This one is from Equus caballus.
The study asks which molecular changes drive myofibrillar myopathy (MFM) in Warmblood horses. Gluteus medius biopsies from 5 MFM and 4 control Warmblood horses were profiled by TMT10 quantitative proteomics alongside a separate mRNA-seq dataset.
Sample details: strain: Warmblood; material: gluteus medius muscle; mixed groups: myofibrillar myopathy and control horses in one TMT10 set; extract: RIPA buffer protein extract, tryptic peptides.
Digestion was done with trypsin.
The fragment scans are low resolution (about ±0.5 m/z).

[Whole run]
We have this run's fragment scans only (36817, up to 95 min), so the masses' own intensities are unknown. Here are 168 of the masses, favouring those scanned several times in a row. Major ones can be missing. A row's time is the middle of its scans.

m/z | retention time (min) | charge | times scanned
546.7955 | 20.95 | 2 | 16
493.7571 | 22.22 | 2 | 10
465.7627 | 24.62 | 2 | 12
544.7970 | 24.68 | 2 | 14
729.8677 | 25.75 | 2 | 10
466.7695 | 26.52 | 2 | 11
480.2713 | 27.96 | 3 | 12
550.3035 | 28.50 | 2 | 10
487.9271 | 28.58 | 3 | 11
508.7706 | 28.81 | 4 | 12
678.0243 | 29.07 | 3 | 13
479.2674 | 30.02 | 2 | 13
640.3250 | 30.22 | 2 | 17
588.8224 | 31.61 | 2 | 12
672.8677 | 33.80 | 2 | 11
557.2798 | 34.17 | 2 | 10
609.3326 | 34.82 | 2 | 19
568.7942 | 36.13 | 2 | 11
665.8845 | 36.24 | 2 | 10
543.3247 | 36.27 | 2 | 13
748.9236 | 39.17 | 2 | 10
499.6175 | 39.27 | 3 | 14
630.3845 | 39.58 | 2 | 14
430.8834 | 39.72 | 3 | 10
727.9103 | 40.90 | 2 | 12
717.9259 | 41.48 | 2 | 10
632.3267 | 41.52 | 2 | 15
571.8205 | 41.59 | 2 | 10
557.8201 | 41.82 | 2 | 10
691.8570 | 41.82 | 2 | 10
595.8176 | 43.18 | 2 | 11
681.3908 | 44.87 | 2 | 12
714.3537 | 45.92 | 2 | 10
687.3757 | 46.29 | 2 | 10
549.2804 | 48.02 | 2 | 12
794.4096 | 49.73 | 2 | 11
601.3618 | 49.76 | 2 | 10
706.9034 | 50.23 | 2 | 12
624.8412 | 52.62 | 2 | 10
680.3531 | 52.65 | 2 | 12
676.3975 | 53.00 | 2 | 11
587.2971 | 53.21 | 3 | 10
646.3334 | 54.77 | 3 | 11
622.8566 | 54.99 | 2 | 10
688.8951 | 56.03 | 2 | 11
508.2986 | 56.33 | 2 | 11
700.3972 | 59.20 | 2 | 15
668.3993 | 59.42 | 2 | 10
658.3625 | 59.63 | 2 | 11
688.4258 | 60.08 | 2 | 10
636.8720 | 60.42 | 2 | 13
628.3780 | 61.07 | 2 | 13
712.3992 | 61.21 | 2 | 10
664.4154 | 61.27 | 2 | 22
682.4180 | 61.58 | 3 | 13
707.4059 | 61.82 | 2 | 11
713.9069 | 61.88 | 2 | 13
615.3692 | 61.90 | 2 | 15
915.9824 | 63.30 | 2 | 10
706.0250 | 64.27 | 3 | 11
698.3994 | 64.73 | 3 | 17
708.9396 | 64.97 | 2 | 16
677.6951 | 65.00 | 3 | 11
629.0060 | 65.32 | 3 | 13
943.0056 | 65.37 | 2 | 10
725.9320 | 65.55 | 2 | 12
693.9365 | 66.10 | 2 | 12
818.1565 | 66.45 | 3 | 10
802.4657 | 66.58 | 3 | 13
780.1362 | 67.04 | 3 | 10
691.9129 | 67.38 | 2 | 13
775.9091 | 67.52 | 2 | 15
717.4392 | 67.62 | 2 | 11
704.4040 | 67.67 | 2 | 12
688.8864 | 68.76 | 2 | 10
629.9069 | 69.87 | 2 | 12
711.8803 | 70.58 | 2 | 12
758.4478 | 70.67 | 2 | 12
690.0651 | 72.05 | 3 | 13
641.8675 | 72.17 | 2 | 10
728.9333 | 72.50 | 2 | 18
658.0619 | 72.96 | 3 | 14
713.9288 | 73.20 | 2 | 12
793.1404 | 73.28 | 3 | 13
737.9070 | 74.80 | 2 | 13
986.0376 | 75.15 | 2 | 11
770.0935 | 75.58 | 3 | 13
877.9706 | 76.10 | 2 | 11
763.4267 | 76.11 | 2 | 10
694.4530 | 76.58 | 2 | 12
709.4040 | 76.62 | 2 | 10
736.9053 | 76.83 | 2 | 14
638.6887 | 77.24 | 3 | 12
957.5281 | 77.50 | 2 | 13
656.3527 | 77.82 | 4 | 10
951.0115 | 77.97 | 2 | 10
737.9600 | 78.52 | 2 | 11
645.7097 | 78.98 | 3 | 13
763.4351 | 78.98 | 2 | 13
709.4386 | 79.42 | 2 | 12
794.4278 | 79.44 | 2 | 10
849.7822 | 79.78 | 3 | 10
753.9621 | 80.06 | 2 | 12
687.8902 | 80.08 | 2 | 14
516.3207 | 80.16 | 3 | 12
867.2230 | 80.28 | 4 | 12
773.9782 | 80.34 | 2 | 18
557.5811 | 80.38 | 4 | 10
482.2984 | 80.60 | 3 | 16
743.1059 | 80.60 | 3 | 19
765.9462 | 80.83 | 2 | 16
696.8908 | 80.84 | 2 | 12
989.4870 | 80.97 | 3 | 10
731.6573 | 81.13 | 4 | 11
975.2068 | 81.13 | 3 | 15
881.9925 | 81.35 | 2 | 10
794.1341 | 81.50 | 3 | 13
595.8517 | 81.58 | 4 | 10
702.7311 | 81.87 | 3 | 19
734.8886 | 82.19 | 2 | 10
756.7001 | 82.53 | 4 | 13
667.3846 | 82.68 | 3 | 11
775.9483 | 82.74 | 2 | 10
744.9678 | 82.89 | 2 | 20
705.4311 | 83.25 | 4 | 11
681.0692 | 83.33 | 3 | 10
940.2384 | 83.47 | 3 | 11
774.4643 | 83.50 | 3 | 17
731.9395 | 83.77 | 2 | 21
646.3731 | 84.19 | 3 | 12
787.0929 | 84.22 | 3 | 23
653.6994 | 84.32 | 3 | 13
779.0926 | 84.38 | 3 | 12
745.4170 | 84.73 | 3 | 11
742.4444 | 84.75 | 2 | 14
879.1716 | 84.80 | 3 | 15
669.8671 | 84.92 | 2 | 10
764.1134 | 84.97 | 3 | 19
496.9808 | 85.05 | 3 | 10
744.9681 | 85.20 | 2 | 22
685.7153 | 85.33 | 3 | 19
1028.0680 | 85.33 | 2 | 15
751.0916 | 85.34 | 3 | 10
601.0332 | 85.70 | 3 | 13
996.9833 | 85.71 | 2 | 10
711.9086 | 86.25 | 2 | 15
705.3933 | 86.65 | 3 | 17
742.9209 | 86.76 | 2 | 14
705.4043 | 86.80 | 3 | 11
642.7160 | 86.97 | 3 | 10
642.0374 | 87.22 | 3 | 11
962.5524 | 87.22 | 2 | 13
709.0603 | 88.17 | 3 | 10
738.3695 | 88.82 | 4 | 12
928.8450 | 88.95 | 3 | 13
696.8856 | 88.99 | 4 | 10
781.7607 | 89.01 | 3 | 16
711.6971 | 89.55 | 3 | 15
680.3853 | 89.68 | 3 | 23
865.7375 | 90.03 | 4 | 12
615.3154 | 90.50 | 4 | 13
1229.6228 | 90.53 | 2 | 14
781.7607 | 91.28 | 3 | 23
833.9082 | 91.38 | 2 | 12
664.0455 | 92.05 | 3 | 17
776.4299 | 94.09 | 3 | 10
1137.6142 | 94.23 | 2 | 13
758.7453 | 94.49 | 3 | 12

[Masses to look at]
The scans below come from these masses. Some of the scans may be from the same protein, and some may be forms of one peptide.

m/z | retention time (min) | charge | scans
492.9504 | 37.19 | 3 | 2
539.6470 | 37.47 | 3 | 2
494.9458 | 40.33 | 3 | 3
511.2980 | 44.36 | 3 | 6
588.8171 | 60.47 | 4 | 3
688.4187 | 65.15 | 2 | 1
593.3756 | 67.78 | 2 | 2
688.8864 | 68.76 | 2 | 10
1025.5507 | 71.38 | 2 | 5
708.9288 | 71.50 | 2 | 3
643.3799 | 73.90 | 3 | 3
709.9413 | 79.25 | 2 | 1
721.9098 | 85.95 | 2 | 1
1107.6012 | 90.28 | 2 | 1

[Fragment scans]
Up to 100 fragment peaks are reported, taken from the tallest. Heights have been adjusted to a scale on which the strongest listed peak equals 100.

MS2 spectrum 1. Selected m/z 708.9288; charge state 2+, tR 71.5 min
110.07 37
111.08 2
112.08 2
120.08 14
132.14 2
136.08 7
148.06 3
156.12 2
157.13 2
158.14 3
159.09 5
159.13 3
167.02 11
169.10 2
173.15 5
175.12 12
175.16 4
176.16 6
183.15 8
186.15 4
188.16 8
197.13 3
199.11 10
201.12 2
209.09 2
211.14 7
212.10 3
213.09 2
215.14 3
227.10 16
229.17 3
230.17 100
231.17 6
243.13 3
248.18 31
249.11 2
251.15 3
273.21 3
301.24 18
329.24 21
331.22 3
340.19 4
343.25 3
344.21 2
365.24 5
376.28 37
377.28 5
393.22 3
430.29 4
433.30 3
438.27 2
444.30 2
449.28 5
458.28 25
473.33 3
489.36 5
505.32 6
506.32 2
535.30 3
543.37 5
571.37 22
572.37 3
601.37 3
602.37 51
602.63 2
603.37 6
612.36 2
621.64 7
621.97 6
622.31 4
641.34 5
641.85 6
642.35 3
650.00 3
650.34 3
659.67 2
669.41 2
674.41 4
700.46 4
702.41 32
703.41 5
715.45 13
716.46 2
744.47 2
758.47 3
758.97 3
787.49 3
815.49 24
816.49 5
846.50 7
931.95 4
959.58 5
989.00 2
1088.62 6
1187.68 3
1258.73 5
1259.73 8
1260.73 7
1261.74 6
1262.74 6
Peptide: not identified

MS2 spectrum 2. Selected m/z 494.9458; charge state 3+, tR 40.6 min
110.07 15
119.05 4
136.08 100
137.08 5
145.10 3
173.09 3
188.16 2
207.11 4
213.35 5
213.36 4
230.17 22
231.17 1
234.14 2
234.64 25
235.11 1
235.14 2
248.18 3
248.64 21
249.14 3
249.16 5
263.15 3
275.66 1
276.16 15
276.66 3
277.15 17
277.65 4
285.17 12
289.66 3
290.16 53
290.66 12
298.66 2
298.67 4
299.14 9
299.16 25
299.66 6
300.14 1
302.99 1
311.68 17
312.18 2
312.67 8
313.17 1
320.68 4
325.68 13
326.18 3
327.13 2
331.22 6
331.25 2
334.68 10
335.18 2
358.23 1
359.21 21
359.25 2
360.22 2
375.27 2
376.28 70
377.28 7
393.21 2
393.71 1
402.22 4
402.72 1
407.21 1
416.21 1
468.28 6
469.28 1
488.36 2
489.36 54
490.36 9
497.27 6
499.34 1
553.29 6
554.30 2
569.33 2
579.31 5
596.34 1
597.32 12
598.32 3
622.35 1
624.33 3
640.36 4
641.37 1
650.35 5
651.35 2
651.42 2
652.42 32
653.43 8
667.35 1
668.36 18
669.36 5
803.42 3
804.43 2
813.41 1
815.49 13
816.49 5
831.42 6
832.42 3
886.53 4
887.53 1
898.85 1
Peptide: (tmt)-EEPFVFEK(tmt) - 50%
Peak identities: 331.22 a1+, 359.21 b1+, 376.28 y1+, 377.28 y1+ iso1, 652.42 y3+, 653.43 y3+ iso1, 831.42 b5+, 832.42 b5+ iso1

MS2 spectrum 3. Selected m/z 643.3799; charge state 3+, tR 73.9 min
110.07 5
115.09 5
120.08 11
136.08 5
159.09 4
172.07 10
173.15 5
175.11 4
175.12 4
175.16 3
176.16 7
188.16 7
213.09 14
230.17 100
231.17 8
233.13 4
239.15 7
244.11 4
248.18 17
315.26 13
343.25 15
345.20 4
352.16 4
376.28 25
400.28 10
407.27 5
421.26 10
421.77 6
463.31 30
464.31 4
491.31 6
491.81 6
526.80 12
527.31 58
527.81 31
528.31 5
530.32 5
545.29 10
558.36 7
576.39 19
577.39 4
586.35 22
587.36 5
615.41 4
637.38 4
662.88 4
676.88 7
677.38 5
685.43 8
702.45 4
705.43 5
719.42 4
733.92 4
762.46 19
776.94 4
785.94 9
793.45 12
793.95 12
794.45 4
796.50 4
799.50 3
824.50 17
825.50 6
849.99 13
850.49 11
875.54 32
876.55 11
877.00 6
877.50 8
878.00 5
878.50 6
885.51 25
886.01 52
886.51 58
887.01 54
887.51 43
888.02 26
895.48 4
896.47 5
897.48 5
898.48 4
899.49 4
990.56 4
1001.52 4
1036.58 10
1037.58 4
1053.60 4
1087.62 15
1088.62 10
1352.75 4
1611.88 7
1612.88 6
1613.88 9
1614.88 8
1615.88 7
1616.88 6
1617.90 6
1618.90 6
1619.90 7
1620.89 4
Peptide: (tmt)-QDDRPPLTSLLSK(tmt) - 50%
Peak identities: 376.28 y1+, 421.26 b5++, 463.31 y2+, 464.31 y2+ iso1, 558.36 y3-H2O+, 576.39 y3+, 577.39 y3+ iso1, 676.88 b10++, 785.94 y12++, 824.50 b5-NH3+, 825.50 b5-NH3+ iso1, 990.56 y7+, 1087.62 y8+, 1088.62 y8+ iso1, 1352.75 b10+

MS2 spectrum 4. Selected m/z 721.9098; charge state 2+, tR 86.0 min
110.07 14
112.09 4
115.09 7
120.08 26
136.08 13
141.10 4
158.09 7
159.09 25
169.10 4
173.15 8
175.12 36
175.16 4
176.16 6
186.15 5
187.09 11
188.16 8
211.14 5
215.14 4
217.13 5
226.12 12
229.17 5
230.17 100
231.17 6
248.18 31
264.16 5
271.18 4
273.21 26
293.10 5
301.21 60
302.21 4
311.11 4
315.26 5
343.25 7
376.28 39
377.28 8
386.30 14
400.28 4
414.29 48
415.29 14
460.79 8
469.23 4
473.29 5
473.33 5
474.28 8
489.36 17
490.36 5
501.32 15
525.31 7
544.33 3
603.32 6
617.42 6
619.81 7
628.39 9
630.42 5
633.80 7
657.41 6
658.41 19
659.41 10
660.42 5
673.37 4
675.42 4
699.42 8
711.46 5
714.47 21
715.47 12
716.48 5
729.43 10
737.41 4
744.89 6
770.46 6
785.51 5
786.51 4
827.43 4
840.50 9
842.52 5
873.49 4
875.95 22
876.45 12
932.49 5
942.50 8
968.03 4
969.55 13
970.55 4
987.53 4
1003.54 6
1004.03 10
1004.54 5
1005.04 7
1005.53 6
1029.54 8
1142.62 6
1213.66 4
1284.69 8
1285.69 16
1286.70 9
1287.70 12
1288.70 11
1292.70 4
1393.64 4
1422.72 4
Peptide: (tmt)-ALSPLEEWLR - 85%
Peak identities: 158.09 y1-NH3+, 159.09 immonium W, 175.12 y1+, 271.18 y2-NH3+, 273.21 a1+, 301.21 b1+, 386.30 a2+, 414.29 b2+, 415.29 b2+ iso1, 473.33 a3+, 474.28 y3+, 501.32 b3+, 603.32 y4+, 711.46 b5+, 827.43 y6-H2O+, 840.50 b6+, 942.50 y7+, 969.55 b7+, 970.55 b7+ iso1, 1029.54 y8+, 1142.62 y9+

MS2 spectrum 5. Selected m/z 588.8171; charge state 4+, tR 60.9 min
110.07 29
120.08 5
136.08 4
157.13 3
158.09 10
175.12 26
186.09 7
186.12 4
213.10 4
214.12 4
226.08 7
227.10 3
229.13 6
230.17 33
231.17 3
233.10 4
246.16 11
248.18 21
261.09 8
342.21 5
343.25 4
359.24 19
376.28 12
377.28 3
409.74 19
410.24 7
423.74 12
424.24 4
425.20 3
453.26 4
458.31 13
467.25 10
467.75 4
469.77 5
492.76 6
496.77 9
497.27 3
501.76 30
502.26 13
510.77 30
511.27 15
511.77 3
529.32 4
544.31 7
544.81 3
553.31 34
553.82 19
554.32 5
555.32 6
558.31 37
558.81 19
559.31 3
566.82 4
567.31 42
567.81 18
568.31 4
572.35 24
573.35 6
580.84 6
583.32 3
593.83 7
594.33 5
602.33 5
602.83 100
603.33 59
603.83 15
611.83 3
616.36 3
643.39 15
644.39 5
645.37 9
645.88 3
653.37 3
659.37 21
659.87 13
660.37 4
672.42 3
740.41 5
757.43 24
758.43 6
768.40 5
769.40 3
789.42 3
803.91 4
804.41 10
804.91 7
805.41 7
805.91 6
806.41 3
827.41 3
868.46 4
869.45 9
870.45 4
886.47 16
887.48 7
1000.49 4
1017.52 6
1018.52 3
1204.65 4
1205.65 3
Peptide: (tmt)-ASALAK(tmt)FALSSNSQDEVR - 70%
Peak identities: 120.08 immonium F, 157.13 y1-H2O+, 158.09 y1-NH3+, 175.12 y1+, 230.17 b3++, 502.26 y9-H2O++, 511.27 y9++, 558.81 y10-H2O++, 567.81 y10++, 572.35 b4+, 573.35 b4+ iso1, 603.33 y11++, 643.39 b5+, 644.39 b5+ iso1

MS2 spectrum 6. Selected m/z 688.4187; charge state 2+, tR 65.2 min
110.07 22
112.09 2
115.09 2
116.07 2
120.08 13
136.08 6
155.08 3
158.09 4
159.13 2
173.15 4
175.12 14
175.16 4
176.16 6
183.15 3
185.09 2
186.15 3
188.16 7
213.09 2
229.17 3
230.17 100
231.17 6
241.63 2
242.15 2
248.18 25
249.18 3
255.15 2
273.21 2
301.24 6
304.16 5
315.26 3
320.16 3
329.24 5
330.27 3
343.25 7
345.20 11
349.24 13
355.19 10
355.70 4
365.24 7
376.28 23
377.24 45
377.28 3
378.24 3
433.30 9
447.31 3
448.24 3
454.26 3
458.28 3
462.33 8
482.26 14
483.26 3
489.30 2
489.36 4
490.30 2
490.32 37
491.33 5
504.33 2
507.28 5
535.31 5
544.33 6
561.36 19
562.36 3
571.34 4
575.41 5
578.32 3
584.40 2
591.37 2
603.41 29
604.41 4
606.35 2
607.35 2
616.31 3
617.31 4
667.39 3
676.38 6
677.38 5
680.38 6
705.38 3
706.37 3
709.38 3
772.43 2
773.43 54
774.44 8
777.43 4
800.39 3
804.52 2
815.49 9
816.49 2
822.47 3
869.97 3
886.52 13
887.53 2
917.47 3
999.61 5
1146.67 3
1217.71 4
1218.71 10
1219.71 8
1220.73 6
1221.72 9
Peptide: (tmt)-M(ox)LLPNVSK(tmt) - 99%
Peak identities: 349.24 a1+, 376.28 y1+, 377.24 b1+, 462.33 a2+, 490.32 b2+, 491.33 b2+ iso1, 562.36 y3+, 575.41 a3+, 603.41 b3+, 604.41 b3+ iso1, 676.38 y4+, 773.43 y5+, 774.44 y5+ iso1, 886.52 y6+, 887.53 y6+ iso1, 999.61 y7+

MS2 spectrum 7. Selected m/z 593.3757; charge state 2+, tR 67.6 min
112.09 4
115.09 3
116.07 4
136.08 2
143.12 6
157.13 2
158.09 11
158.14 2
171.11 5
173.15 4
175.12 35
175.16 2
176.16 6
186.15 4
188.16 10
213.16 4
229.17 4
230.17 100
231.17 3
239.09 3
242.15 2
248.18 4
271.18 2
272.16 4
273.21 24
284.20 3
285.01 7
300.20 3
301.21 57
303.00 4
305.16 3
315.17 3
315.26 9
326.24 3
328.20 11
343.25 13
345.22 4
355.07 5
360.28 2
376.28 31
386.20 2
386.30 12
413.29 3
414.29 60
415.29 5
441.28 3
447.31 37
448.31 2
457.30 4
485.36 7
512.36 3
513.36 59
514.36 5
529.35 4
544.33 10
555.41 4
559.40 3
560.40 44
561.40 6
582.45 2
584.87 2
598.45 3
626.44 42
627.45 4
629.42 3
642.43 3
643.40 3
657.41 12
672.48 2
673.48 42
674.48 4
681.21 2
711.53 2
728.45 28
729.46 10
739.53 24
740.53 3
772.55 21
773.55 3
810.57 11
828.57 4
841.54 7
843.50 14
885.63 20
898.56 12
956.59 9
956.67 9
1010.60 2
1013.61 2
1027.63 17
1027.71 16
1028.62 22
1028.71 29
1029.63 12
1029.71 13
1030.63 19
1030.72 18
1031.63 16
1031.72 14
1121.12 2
Peptide: (tmt)-LNSLAIGLR - 90% / (tmt)-ALDLPAK(tmt) - 5%
Peak identities (best match): 157.13 y1-H2O+, 158.09 y1-NH3+, 175.12 y1+, 271.18 y2-NH3+, 315.26 a1+, 328.20 y3-NH3+, 343.25 b1+, 345.22 y3+, 441.28 y4-NH3+, 457.30 b2+, 512.36 y5-NH3+, 529.35 y5+, 544.33 b3+, 642.43 y6+, 657.41 b4+, 728.45 b5+, 841.54 b6+, 843.50 y8+, 898.56 b7+

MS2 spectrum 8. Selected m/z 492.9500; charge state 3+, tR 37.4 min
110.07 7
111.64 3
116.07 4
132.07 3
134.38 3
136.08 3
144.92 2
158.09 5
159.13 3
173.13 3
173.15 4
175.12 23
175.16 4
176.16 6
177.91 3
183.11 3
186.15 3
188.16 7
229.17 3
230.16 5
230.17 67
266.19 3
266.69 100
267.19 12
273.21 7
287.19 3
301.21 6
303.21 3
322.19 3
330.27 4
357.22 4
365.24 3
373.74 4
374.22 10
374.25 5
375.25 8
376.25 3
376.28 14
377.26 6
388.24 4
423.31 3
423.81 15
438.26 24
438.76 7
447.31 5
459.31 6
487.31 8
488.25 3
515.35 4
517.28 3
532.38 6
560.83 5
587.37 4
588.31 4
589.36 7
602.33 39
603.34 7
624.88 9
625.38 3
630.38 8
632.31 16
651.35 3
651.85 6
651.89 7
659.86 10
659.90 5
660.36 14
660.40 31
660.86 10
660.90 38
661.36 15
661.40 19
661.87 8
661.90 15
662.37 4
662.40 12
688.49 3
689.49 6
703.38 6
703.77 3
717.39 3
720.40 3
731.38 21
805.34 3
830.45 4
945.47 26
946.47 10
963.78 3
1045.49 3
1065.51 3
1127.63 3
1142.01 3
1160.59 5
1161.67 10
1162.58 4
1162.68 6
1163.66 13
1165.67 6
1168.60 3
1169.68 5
Peptide: (tmt)-GSIDEVDK(tmt)R - 90%
Peak identities: 158.09 y1-NH3+, 175.12 y1+, 266.69 y2++, 287.19 b1+, 373.74 y4++, 374.22 b2+, 438.26 y5++, 459.31 a3+, 487.31 b3+, 488.25 b3+ iso1, 515.35 y2-NH3+, 532.38 y2+, 602.33 b4+, 603.34 b4+ iso1, 630.38 y3-NH3+, 651.89 b8++, 731.38 b5+, 830.45 b6+, 945.47 b7+, 946.47 b7+ iso1

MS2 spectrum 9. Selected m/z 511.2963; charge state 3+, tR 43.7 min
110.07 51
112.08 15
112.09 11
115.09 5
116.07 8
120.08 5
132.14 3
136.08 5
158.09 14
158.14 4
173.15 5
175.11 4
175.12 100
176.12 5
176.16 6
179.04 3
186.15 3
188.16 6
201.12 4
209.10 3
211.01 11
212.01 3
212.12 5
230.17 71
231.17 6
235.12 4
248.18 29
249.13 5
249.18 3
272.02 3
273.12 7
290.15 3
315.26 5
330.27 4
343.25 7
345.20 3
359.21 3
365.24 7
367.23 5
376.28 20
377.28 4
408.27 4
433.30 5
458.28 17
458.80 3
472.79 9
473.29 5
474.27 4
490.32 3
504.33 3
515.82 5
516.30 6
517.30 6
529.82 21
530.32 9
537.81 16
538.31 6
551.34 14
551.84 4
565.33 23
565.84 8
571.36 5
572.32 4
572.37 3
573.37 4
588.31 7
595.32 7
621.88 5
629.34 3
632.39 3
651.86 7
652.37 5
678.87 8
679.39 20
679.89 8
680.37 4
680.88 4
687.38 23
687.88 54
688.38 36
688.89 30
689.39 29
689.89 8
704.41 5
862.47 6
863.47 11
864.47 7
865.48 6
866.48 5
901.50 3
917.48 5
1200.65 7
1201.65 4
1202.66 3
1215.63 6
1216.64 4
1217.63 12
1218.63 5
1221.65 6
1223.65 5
Peptide: (tmt)-LDK(tmt)ENAIDR - 90%
Peak identities: 158.09 y1-NH3+, 175.12 y1+, 290.15 y2+, 315.26 a1+, 343.25 b1+, 458.28 b2+, 472.79 b4++, 529.82 b5++, 537.81 y7++, 565.33 b6++, 588.31 y5+, 595.32 y8++, 679.39 b8++

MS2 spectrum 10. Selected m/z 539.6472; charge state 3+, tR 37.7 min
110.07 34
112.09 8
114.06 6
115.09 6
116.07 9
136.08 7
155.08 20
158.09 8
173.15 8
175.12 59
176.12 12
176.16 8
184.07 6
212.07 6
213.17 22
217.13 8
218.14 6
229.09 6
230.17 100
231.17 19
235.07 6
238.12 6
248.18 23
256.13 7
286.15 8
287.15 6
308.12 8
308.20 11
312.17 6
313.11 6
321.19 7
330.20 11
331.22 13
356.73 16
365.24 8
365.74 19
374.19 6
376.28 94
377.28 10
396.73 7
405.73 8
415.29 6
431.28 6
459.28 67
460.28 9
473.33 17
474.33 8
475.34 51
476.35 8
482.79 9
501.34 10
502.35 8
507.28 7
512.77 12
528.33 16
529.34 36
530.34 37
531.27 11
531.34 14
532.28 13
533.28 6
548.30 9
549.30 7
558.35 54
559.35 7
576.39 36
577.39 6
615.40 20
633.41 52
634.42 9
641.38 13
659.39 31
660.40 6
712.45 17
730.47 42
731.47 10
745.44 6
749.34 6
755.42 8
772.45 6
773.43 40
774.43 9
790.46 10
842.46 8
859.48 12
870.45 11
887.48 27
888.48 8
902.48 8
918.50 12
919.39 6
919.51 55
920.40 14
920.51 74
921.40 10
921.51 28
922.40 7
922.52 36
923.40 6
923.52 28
Peptide: (tmt)-GDRGDRGLQGK(tmt) - 70%
Peak identities: 217.13 y2++, 308.20 b4++, 356.73 b5-H2O++, 365.74 b5++, 374.19 a2+, 376.28 y1+, 377.28 y1+ iso1, 415.29 y2-H2O+, 530.34 a3+ or y8++, 558.35 b3+, 559.35 b3+ iso1, 615.40 b4+, 730.47 b5+

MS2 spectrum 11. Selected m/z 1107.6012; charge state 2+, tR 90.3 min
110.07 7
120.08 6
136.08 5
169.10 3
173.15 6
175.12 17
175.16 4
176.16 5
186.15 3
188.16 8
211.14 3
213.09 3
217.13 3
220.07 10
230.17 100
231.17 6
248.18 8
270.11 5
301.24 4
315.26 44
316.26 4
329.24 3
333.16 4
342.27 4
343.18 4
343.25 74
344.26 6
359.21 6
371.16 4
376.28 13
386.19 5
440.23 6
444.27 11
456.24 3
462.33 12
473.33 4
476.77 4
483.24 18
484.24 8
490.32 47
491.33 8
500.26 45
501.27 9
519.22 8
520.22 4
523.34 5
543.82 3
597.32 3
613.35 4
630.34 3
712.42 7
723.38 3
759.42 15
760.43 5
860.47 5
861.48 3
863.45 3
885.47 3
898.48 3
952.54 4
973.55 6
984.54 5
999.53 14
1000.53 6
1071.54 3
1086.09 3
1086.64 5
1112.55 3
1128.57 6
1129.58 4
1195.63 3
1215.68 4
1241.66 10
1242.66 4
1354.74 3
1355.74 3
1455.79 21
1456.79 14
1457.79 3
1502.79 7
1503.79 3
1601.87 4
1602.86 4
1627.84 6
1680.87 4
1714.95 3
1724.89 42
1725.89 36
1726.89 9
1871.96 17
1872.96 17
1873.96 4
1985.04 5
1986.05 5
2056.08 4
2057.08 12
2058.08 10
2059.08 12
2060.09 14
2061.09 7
Peptide: (tmt)-LQSGDRILEVNGRDVTGR - 50%
Peak identities: 175.12 y1+, 315.26 a1+, 333.16 y3+, 343.25 b1+, 597.32 b4-H2O+, 712.42 b5-H2O+, 760.43 y7+, 973.55 y9+, 999.53 b7+, 1000.53 b7+ iso1, 1112.55 b8+, 1215.68 y11+, 1241.66 b9+, 1242.66 b9+ iso1, 1871.96 y17+, 1872.96 y17+ iso1

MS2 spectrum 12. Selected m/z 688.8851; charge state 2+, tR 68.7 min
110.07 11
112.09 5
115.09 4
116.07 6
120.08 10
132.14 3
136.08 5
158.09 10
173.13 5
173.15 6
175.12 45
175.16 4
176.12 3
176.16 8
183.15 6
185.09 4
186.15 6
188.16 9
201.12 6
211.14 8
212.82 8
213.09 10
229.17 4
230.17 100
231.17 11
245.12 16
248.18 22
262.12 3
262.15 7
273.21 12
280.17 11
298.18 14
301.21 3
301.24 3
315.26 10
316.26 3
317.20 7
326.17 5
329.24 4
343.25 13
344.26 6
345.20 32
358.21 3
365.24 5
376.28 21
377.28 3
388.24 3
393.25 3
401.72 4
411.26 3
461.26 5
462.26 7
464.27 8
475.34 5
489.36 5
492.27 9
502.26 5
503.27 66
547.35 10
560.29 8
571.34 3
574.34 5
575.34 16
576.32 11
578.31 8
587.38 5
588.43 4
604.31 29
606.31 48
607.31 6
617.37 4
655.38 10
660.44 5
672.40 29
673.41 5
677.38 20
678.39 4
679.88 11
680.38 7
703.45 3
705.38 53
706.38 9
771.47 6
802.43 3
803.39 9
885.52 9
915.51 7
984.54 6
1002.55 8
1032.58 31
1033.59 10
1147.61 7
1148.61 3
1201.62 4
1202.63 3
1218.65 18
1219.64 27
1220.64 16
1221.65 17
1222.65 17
Peptide: (tmt)-AFSHRSSLSR - 20% / (tmt)-TTAAVEETIGR - 5%
Peak identities (best match): 110.07 immonium H, 120.08 immonium F, 158.09 y1-NH3+, 175.12 y1+, 245.12 y2-NH3+, 262.15 y2+, 273.21 a1+, 301.24 b1+, 358.21 y3-NH3+, 462.26 y4+, 672.40 b4+, 673.41 b4+ iso1, 679.88 prec-H2O++, 705.38 y6+, 706.38 y6+ iso1, 915.51 b6+, 984.54 b7-H2O+, 1002.55 b7+

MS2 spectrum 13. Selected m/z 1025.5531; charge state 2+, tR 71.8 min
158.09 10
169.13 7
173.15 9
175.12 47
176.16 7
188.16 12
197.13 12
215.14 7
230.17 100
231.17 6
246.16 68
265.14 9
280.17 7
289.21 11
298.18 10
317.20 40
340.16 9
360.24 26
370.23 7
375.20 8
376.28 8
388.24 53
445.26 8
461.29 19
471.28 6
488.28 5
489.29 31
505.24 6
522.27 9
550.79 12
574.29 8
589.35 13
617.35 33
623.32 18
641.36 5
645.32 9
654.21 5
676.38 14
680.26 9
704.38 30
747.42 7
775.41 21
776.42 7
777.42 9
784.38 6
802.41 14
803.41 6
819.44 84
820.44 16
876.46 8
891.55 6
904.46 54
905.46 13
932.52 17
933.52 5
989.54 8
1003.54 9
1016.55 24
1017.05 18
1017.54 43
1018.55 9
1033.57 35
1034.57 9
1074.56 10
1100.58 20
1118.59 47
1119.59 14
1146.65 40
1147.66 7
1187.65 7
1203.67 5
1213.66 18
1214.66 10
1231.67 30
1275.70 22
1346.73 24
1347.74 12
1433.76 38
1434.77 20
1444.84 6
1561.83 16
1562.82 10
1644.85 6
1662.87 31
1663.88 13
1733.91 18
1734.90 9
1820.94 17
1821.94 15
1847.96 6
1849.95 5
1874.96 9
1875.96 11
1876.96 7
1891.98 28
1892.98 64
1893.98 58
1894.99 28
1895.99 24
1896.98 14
Peptide: (tmt)-VYVIAEESQLRSAISR - 30%
Peak identities: 158.09 y1-NH3+, 175.12 y1+, 375.20 y3+, 574.29 y10++ or b3-NH3+, 676.38 a4+, 704.38 b4+, 747.42 a5+, 775.41 b5+, 776.42 b5+ iso1, 784.38 y7-H2O+, 802.41 y7+, 803.41 y7+ iso1, 876.46 a6+, 904.46 b6+, 905.46 b6+ iso1, 1016.55 prec-H2O++, 1017.54 y9+, 1018.55 y9+ iso1, 1033.57 b7+, 1034.57 b7+ iso1, 1146.65 y10+, 1147.66 y10+ iso1, 1231.67 b9-NH3+, 1275.70 y11+, 1346.73 y12+, 1347.74 y12+ iso1, 1847.96 a15+, 1875.96 b15+, 1876.96 b15+ iso1

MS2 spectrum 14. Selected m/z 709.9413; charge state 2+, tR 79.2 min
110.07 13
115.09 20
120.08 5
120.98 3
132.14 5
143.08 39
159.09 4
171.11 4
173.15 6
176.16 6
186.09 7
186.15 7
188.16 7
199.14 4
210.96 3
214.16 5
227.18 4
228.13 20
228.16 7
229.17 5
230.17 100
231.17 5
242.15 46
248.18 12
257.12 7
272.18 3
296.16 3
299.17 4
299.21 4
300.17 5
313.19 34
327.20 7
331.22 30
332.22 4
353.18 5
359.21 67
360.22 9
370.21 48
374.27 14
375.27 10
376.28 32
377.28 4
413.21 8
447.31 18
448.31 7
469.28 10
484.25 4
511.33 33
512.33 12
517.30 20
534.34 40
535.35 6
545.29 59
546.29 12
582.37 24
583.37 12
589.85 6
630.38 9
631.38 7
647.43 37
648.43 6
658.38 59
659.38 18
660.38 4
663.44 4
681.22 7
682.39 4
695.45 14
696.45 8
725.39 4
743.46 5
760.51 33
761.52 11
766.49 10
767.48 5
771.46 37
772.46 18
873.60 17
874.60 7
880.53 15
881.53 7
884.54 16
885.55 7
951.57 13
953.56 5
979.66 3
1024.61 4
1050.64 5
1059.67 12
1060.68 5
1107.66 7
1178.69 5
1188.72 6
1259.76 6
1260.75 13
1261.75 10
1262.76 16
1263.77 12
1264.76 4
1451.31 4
Peptide: (tmt)-EWLLLSAK(tmt) as its M+1 isotope - 90%
Peak identities: 159.09 immonium W, 331.22 a1+, 359.21 b1+, 360.22 b1+ iso1, 376.28 y1+, 377.28 y1+ iso1, 447.31 y2+, 448.31 y2+ iso1, 517.30 a2+ or y3-NH3+, 534.34 y3+, 535.35 y3+ iso1, 545.29 b2+, 546.29 b2+ iso1, 630.38 a3+, 647.43 y4+, 648.43 y4+ iso1, 658.38 b3+, 659.38 b3+ iso1, 760.51 y5+, 761.52 y5+ iso1, 771.46 b4+, 772.46 b4+ iso1, 873.60 y6+, 874.60 y6+ iso1, 884.54 b5+, 885.55 b5+ iso1, 953.56 b6-H2O+, 1024.61 b7-H2O+, 1059.67 y7+, 1060.68 y7+ iso1

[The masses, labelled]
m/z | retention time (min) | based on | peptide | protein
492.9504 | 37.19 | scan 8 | (tmt)-GSIDEVDK(tmt)R | PSMD13
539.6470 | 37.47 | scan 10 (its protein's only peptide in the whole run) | (tmt)-GDRGDRGLQGK(tmt) (uncertain) | C1QTNF1, if the peptide is right (rests on one peptide)
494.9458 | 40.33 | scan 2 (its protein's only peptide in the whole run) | (tmt)-EEPFVFEK(tmt) (only a guess) | PLCB2, if the peptide is right (rests on one peptide)
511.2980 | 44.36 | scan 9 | (tmt)-LDK(tmt)ENAIDR | TPM2
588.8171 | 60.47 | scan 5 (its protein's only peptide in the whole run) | (tmt)-ASALAK(tmt)FALSSNSQDEVR (uncertain) | HMGCR, if the peptide is right (rests on one peptide)
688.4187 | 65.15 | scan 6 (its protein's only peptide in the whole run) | (tmt)-M(ox)LLPNVSK(tmt) | Uncharacterized protein (A0A9L0SFZ2) (rests on one peptide)
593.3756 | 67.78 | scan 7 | (tmt)-LNSLAIGLR | ALDH18A1
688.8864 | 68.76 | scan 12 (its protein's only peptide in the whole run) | (tmt)-AFSHRSSLSR (only a guess) | ZNF2, if the peptide is right (rests on one peptide)
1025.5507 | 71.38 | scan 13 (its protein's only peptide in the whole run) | (tmt)-VYVIAEESQLRSAISR (only a guess) | HELB, if the peptide is right (rests on one peptide)
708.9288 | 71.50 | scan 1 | unknown | -
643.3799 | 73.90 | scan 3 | (tmt)-QDDRPPLTSLLSK(tmt) (uncertain) | -
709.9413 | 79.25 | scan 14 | (tmt)-EWLLLSAK(tmt) as its M+1 isotope | GPI
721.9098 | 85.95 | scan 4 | (tmt)-ALSPLEEWLR | -
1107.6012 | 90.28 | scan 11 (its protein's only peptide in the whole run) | (tmt)-LQSGDRILEVNGRDVTGR (uncertain) | PARD3B, if the peptide is right (rests on one peptide)